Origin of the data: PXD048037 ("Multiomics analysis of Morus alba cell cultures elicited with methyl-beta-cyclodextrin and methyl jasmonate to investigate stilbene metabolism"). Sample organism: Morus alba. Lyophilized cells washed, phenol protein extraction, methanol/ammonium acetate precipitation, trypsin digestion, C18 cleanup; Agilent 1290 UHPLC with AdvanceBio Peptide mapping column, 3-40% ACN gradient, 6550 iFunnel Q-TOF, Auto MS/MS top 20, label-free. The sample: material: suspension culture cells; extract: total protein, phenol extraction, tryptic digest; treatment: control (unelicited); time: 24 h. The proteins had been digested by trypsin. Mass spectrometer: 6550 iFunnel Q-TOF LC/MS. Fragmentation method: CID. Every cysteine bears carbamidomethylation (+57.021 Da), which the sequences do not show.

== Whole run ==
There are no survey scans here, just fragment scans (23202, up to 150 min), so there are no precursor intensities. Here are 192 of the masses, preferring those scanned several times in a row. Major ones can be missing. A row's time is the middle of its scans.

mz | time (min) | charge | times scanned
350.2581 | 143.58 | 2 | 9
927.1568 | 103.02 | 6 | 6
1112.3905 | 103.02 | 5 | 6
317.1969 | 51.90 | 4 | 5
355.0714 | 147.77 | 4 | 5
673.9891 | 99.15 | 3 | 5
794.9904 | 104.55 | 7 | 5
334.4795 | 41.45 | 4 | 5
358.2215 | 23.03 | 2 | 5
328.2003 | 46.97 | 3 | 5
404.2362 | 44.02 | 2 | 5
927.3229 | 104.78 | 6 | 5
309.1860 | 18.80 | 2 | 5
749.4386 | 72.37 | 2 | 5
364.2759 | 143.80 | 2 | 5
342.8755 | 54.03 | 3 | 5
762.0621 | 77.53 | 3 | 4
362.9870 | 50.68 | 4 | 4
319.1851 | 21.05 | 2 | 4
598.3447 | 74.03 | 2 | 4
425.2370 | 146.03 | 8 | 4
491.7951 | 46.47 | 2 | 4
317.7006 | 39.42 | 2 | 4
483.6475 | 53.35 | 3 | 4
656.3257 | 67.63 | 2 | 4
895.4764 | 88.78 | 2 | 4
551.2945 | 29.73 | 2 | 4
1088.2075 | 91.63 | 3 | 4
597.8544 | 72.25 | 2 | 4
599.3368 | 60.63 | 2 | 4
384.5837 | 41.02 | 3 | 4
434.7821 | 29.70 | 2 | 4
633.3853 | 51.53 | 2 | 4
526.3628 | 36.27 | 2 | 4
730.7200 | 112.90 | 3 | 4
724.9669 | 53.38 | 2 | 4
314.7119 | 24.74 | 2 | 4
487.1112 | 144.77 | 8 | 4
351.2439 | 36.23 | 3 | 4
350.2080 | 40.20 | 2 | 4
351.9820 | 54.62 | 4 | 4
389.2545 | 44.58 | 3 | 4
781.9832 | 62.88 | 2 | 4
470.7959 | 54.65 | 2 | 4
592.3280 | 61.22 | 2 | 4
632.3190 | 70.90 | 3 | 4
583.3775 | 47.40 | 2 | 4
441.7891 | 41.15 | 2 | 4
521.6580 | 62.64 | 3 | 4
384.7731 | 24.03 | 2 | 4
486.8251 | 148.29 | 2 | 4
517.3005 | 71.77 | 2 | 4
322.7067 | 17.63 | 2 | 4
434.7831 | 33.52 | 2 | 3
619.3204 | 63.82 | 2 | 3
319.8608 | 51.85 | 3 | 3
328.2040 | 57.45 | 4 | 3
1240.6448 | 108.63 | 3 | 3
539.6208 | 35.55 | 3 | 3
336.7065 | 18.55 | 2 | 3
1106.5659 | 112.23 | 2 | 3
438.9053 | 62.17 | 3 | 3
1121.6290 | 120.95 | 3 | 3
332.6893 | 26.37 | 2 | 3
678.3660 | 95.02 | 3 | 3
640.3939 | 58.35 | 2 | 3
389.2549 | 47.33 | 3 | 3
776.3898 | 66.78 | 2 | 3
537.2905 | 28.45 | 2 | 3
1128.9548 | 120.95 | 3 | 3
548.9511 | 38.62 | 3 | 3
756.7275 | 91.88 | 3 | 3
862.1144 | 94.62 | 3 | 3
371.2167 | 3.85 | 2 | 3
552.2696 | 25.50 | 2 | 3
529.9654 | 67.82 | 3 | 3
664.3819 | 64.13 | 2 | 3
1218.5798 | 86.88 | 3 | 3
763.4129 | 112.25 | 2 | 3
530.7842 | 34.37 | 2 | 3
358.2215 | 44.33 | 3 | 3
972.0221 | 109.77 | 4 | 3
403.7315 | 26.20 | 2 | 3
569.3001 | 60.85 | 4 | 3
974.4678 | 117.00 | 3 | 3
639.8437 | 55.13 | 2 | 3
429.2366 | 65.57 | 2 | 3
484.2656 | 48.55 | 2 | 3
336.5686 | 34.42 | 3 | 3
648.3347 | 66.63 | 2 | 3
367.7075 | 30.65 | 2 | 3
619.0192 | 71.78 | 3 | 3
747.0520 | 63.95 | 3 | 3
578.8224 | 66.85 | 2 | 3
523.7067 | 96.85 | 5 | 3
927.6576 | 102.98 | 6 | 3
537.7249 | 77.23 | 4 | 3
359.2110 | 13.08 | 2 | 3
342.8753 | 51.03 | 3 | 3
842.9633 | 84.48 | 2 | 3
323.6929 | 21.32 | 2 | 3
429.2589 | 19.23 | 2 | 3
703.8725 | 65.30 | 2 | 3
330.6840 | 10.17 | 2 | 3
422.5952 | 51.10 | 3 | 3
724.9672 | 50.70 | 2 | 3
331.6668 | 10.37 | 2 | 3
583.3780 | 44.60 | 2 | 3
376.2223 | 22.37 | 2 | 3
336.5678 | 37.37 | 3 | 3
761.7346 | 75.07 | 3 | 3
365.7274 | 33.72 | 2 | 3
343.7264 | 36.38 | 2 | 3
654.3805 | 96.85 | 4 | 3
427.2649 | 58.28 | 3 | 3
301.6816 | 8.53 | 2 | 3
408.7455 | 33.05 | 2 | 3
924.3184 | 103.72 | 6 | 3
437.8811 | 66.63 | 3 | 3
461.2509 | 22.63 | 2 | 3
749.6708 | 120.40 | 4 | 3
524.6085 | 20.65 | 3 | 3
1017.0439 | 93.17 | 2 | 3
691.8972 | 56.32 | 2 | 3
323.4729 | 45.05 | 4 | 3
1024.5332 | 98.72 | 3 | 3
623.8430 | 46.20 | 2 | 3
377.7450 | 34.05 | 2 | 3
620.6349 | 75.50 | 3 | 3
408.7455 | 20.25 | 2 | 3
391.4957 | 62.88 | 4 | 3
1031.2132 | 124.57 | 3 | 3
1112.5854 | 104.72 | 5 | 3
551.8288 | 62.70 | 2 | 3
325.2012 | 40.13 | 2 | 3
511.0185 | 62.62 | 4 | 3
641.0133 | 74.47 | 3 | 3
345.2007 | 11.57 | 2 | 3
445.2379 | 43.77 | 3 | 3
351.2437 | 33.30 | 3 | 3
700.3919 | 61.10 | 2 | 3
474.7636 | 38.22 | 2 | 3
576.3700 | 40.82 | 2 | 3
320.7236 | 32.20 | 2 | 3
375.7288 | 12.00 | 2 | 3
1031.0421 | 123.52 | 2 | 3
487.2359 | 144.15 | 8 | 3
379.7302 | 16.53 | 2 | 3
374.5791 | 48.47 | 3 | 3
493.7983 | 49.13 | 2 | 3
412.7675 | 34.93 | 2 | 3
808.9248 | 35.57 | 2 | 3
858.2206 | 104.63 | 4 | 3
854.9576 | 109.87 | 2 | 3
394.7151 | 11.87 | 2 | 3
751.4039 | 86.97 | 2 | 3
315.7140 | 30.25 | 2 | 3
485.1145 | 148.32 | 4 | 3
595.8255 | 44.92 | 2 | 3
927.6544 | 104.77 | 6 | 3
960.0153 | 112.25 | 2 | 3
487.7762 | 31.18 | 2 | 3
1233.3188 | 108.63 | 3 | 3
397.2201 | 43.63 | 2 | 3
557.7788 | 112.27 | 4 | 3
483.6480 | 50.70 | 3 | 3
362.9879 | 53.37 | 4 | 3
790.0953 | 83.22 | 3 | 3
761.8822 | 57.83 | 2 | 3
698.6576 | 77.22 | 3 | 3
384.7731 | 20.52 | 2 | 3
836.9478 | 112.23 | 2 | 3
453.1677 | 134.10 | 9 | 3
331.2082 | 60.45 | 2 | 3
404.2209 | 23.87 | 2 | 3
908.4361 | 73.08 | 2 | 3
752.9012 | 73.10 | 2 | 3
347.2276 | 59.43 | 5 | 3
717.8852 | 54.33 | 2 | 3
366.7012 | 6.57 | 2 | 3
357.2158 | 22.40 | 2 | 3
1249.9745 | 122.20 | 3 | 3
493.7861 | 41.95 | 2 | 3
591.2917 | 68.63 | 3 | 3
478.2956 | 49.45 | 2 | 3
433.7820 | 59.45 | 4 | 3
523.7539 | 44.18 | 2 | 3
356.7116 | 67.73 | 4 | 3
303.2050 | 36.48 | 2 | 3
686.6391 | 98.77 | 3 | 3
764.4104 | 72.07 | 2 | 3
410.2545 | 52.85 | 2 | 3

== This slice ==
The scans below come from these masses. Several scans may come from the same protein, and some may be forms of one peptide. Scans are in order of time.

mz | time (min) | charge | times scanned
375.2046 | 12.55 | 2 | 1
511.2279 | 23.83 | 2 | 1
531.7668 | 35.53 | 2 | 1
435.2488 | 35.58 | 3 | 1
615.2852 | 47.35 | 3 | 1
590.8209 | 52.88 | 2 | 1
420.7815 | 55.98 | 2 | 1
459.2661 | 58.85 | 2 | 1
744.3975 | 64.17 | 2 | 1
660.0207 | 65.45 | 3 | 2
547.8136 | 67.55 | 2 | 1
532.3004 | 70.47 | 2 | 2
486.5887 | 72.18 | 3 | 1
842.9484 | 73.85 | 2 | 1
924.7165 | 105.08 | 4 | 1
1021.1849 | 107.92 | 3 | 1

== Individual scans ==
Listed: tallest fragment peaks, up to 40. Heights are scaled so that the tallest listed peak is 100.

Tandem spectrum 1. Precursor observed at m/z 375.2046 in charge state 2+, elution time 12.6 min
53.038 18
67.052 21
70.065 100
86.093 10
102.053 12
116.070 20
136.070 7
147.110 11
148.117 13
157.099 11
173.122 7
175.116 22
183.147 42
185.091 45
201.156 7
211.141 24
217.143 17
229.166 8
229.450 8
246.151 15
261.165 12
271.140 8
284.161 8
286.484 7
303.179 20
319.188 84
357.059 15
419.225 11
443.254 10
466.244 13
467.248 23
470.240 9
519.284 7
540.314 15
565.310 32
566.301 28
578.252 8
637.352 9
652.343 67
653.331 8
Fragment annotation:
m/z 175.12: y(1)+
m/z 303.18: y(3)+
m/z 466.24: y(4)+
m/z 565.31: y(5)+
m/z 652.34: y(6)+
m/z 185.09: b(2)+
m/z 284.16: b(3)+
m/z 157.10: a(2)+
m/z 70.07: imm(P)
Best candidate: PSVYGAR
How sure: 90%

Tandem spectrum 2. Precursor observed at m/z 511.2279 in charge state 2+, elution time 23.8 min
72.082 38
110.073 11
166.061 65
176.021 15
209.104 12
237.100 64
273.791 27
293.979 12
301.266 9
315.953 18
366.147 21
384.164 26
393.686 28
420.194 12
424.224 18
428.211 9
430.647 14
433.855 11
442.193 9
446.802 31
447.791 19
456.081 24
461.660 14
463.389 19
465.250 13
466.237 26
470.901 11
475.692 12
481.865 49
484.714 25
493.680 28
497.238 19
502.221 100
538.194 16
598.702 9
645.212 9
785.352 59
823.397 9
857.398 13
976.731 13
Fragment annotation:
m/z 466.24: y(3)+
m/z 785.35: y(6)+
m/z 166.06: b(1)+
m/z 237.10: b(2)+
m/z 384.16: b(3)+
m/z 538.19: b(5)-H2O+
m/z 209.10: a(2)+
m/z 502.22: precursor-H2O++
m/z 110.07: imm(H)
Best candidate: (fo)-HAFGDQYR
How sure: 85%
Other possibilities: something else (prob. 15%)

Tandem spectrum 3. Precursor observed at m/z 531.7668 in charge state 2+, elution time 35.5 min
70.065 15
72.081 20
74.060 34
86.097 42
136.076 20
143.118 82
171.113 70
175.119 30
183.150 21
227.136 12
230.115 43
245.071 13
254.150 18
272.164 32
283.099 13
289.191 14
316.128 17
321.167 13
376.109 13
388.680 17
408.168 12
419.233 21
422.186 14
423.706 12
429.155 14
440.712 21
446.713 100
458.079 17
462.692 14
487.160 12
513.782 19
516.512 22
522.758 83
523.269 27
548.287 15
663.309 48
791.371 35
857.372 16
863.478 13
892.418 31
Fragment annotation:
m/z 175.12: y(1)+
m/z 548.29: y(4)+
m/z 663.31: y(5)+
m/z 791.37: y(6)+
m/z 892.42: y(7)+
m/z 446.71: y(7)++
m/z 171.11: b(2)+
m/z 272.16: b(3)+
m/z 254.15: b(3)-H2O+
m/z 143.12: a(2)+
m/z 522.76: precursor-H2O++
m/z 230.12: internal TQ
m/z 74.06: imm(T)
m/z 86.10: imm(L/I)
Best candidate: GLTQDEMLR
How sure: 99%

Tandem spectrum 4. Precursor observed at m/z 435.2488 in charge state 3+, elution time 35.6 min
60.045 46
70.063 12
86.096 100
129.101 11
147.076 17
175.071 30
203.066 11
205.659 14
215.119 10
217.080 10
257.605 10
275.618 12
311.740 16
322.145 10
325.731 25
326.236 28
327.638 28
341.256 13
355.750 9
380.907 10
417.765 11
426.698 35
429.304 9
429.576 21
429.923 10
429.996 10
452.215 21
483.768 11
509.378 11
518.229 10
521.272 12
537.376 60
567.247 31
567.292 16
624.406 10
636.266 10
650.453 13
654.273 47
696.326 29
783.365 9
Fragment annotation: no ion series assigned
Best candidate: unknown

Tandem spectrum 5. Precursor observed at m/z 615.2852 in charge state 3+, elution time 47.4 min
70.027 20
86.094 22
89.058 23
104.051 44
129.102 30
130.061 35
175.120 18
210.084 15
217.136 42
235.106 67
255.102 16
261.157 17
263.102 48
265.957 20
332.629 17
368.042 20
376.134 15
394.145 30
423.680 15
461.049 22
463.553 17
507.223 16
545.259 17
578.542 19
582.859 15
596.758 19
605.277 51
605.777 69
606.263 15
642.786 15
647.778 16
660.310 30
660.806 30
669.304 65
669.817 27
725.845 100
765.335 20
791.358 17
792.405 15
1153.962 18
Fragment annotation:
m/z 261.16: y(3)+
m/z 605.28: y(13)++
m/z 669.30: y(14)++
m/z 725.85: y(15)++
m/z 791.36: y(16)++
m/z 263.10: b(2)+
m/z 394.15: b(3)+
m/z 507.22: b(4)+
m/z 129.10: y(1)-H2O+
m/z 596.76: y(13)-NH3++
m/z 660.31: y(14)-H2O++
m/z 660.81: y(14)-NH3++
m/z 376.13: b(3)-H2O+
m/z 647.78: b(12)-NH3++
m/z 235.11: a(2)+
m/z 86.09: imm(L/I)
m/z 104.05: imm(M)
m/z 605.78: y(13)++ isotope
Best candidate: DFMIQGGDFDKGNGTGGK
How sure: 90%

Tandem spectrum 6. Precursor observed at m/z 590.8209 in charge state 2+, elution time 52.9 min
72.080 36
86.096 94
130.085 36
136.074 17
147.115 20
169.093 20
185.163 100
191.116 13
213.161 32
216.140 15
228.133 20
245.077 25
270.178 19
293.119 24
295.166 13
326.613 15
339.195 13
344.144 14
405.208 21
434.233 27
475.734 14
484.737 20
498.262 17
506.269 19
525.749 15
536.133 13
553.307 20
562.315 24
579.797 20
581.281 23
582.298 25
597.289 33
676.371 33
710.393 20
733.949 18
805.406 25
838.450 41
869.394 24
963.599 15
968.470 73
Fragment annotation:
m/z 147.12: y(1)+
m/z 676.37: y(6)+
m/z 805.41: y(7)+
m/z 968.47: y(8)+
m/z 484.74: y(8)++
m/z 213.16: b(2)+
m/z 130.09: y(1)-NH3+
m/z 405.21: y(3)-H2O+
m/z 475.73: y(8)-H2O++
m/z 185.16: a(2)+
m/z 582.30: precursor-NH3++
m/z 72.08: imm(V)
m/z 86.10: imm(L/I)
m/z 136.07: imm(Y)
Best candidate: LVYEPVGFEK
How sure: 90%

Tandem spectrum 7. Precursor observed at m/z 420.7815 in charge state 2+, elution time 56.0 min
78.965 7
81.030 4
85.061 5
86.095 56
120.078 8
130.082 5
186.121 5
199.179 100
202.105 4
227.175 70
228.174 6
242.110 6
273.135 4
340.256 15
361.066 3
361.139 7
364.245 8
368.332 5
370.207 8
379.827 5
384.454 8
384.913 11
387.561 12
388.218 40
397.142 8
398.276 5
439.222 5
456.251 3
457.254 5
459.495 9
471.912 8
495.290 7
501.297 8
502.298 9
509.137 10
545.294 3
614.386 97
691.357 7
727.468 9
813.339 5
Fragment annotation:
m/z 388.22: y(4)+
m/z 501.30: y(5)+
m/z 614.39: y(6)+
m/z 727.47: y(7)+
m/z 364.25: y(7)++
m/z 227.18: b(2)+
m/z 340.26: b(3)+
m/z 370.21: y(4)-H2O+
m/z 199.18: a(2)+
m/z 86.10: imm(L/I)
Best candidate: LLLIPGSK
How sure: 95%

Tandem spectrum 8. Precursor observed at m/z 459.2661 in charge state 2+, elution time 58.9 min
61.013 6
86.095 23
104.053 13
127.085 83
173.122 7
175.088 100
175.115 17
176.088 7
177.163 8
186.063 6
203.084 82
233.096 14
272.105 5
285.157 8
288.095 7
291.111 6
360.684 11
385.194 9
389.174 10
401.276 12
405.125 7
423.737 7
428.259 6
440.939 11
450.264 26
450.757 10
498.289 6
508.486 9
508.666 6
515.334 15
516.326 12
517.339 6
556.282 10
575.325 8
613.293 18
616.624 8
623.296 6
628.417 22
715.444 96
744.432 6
Fragment annotation:
m/z 175.12: y(1)+
m/z 515.33: y(4)+
m/z 628.42: y(5)+
m/z 715.44: y(6)+
m/z 203.08: b(2)+
m/z 272.11: b(3)-H2O+
m/z 385.19: b(4)-H2O+
m/z 613.29: b(6)-NH3+
m/z 175.09: a(2)+
m/z 450.26: precursor-H2O++
m/z 450.76: precursor-NH3++
m/z 86.10: imm(L/I)
m/z 104.05: imm(M)
Best candidate: AMSLNLLR
How sure: 98%

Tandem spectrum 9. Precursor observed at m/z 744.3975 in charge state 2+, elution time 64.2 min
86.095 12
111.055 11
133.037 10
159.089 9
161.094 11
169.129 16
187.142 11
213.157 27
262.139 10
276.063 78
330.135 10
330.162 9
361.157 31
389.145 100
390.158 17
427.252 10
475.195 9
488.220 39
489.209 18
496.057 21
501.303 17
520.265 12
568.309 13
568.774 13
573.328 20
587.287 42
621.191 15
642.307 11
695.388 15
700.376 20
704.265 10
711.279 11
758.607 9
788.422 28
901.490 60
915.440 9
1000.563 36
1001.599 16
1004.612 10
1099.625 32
Fragment annotation: no ion series assigned
Best candidate: no reliable match

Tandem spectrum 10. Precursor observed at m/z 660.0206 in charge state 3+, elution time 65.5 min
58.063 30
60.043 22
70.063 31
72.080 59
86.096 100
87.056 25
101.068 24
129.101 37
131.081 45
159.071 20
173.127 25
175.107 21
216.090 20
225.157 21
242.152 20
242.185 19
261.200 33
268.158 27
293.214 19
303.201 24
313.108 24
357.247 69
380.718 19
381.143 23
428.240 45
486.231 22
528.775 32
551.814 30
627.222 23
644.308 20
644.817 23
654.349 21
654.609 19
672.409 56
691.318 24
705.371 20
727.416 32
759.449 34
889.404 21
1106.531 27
Fragment annotation:
m/z 357.25: y(3)+
m/z 672.41: y(6)+
m/z 759.45: y(7)+
m/z 242.19: b(2)+
m/z 242.15: b(5)++
m/z 727.42: b(7)+
m/z 428.24: b(8)++
m/z 528.78: b(10)++
m/z 129.10: y(1)-H2O+
m/z 1106.53: y(10)-NH3+
m/z 225.16: b(2)-NH3+
m/z 644.82: b(12)-H2O++
m/z 654.35: precursor-NH3+++
m/z 644.31: internal PSMIQS
m/z 60.04: imm(S)
m/z 70.06: imm(P)
m/z 86.10: imm(L/I)
m/z 87.06: imm(N)
Best candidate: LKGPSMIQSNYSPAFPLK
How sure: 90%

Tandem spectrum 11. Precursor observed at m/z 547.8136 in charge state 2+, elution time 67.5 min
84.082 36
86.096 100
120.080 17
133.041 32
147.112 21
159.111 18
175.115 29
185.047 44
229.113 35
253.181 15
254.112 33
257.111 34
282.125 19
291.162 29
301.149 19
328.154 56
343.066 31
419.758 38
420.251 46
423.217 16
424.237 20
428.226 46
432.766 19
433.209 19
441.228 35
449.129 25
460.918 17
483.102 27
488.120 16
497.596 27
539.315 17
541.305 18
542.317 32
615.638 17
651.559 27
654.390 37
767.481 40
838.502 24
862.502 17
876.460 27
Fragment annotation:
m/z 147.11: y(1)+
m/z 291.16: y(3)+
m/z 428.23: y(4)+
m/z 541.31: y(5)+
m/z 654.39: y(6)+
m/z 767.48: y(7)+
m/z 838.50: y(8)+
m/z 419.76: y(8)++
m/z 257.11: b(2)+
m/z 328.15: b(3)+
m/z 441.23: b(4)+
m/z 423.22: b(4)-H2O+
m/z 229.11: a(2)+
m/z 86.10: imm(L/I)
Best candidate: (fo)-DLALIIHGSK
How sure: 75%
Other possibilities: (fo)-DLAILIHGSK (prob. 10%); something else (prob. 15%)

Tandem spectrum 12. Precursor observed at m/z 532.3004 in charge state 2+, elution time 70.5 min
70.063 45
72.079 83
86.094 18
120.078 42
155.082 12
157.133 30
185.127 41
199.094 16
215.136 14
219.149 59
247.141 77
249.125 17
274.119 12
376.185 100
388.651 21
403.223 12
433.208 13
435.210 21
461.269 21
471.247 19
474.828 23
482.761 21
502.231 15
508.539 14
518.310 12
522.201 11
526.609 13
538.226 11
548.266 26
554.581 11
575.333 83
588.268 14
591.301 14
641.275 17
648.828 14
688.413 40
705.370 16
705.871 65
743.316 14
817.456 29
Fragment annotation:
m/z 518.31: y(4)+
m/z 575.33: y(5)+
m/z 688.41: y(6)+
m/z 817.46: y(7)+
m/z 482.76: y(8)++
m/z 247.14: b(2)+
m/z 376.19: b(3)+
m/z 219.15: a(2)+
m/z 155.08: internal GP
m/z 70.06: imm(P)
m/z 72.08: imm(V)
m/z 86.09: imm(L/I)
m/z 120.08: imm(F)
Best candidate: VFEIGPVFR
How sure: 99%

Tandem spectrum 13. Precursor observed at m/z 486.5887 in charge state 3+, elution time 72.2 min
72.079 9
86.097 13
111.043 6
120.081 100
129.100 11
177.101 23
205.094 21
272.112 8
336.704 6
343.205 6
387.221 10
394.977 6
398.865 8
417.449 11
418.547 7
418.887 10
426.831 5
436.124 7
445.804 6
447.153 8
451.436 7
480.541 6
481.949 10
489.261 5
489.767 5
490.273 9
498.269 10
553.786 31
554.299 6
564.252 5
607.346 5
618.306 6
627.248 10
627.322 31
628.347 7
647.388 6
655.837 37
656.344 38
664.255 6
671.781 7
Fragment annotation:
m/z 336.70: y(5)++
m/z 387.22: y(6)++
m/z 489.26: y(8)++
m/z 553.79: y(9)++
m/z 627.32: y(10)++
m/z 418.55: y(10)+++
m/z 655.84: y(11)++
m/z 205.09: b(2)+
m/z 618.31: y(10)-H2O++
m/z 177.10: a(2)+
m/z 86.10: imm(L/I)
m/z 120.08: imm(F)
m/z 489.77: y(8)++ isotope
m/z 656.34: y(11)++ isotope
Best candidate: FGFEFGTLRPMR
How sure: 90%

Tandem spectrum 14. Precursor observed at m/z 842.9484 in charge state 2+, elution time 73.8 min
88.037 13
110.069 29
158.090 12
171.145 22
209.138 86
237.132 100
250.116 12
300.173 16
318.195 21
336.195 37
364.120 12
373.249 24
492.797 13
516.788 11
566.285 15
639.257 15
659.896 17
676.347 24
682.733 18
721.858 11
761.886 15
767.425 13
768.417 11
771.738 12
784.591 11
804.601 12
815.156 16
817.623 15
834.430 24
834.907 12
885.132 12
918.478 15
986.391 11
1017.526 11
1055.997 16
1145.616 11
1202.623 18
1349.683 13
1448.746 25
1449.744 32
Fragment annotation:
m/z 373.25: y(3)+
m/z 676.35: y(6)+
m/z 918.48: y(8)+
m/z 1017.53: y(9)+
m/z 1145.62: y(10)+
m/z 1202.62: y(11)+
m/z 1349.68: y(12)+
m/z 1448.75: y(13)+
m/z 237.13: b(2)+
m/z 767.43: b(7)+
m/z 158.09: y(1)-NH3+
m/z 318.20: b(3)-H2O+
m/z 209.14: a(2)+
m/z 834.43: precursor-NH3++
m/z 110.07: imm(H)
m/z 1449.74: y(13)+ isotope
Best candidate: HVVFGQVLEGMDVVR
How sure: 99%

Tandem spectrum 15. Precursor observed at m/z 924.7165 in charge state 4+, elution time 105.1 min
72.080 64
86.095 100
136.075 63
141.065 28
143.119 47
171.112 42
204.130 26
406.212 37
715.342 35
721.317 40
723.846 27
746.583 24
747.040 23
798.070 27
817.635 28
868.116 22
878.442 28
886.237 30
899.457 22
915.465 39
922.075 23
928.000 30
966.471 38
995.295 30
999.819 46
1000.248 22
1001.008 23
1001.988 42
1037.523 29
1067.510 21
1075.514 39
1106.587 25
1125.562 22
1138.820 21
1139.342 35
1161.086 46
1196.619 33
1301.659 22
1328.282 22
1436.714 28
Fragment annotation:
m/z 204.13: y(2)+
m/z 406.21: y(4)+
m/z 715.34: y(7)+
m/z 1001.99: y(18)++
m/z 1075.51: y(19)++
m/z 999.82: y(28)+++
m/z 1037.52: y(29)+++
m/z 171.11: b(2)+
m/z 143.12: a(2)+
m/z 72.08: imm(V)
m/z 86.10: imm(L/I)
m/z 136.08: imm(Y)
Best candidate: IGEGDLLTGGDLYAAVFENSLMQHHVVLPPDAMGK via the M+1 peak
How sure: 60%
Other possibilities: something else (prob. 40%)

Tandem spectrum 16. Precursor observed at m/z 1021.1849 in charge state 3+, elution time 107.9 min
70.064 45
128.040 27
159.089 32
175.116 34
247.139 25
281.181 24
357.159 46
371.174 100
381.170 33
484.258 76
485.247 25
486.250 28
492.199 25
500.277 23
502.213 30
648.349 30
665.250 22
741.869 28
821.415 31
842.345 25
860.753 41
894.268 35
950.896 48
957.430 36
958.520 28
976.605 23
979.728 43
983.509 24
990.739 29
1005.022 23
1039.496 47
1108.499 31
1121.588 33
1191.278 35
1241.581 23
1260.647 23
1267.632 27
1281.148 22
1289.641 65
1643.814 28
Fragment annotation:
m/z 175.12: y(1)+
m/z 500.28: y(4)+
m/z 821.42: y(13)++
m/z 1289.64: y(22)++
m/z 371.17: b(3)+
m/z 484.26: b(4)+
m/z 983.51: y(16)-H2O++
m/z 1281.15: y(22)-NH3++
m/z 70.06: imm(P)
m/z 159.09: imm(W)
Best candidate: LPCIPGELPTLNDWENHLTTIFPEVR
How sure: 60%
Other possibilities: something else (prob. 40%)

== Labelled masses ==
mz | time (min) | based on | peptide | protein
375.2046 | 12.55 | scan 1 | PSVYGAR | V-type proton ATPase catalytic subunit A (W9S238)
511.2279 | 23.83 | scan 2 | (fo)-HAFGDQYR | Isocitrate dehydrogenase [NADP] (W9REQ0)
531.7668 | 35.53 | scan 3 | GLTQDEMLR | GDSL esterase/lipase (W9RCN6)
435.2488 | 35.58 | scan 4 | unknown | -
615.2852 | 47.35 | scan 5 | DFMIQGGDFDKGNGTGGK | Peptidyl-prolyl cis-trans isomerase (W9QW97)
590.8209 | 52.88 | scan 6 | LVYEPVGFEK | a variant or close relative of Isocitrate dehydrogenase [NADP] (W9REQ0)
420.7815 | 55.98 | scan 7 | LLLIPGSK | Delta-1-pyrroline-5-carboxylate dehydrogenase 12A1 (W9QIA3)
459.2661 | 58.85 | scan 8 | AMSLNLLR | Putative oxidoreductase (W9S144)
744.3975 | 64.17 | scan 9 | unknown | -
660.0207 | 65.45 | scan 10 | LKGPSMIQSNYSPAFPLK | Putative oxidoreductase (W9S144)
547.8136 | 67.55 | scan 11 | (fo)-DLALIIHGSK (I or L uncertain) | Isocitrate dehydrogenase [NADP] (W9REQ0)
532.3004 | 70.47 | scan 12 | VFEIGPVFR | aspartate--tRNA ligase (W9R9R3)
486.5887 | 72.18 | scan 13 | FGFEFGTLRPMR | Glutamate--cysteine ligase, chloroplastic (W9QH55)
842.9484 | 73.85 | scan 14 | HVVFGQVLEGMDVVR | Peptidyl-prolyl cis-trans isomerase (W9QW97)
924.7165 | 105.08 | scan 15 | IGEGDLLTGGDLYAAVFENSLMQHHVVLPPDAMGK via the M+1 peak (uncertain) | V-type proton ATPase catalytic subunit A (W9S238), if the peptide is right
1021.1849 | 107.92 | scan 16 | LPCIPGELPTLNDWENHLTTIFPEVR (uncertain) | Glutamate--cysteine ligase, chloroplastic (W9QH55), if the peptide is right

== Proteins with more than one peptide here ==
- Scans 2, 6 and 11: 3 peptides of Isocitrate dehydrogenase [NADP] (L484_007809, W9REQ0, Morus notabilis) or of its close relatives.
- Scans 5 and 14: 2 peptides of Peptidyl-prolyl cis-trans isomerase (L484_017475, W9QW97, Morus notabilis). These scans cover residues 152-169 and 219-233 of its 261 residues.
- Scans 8 and 10: 2 peptides of Putative oxidoreductase (L484_027144, W9S144, Morus notabilis). These scans cover residues 14-21 and 217-234 of its 291 residues.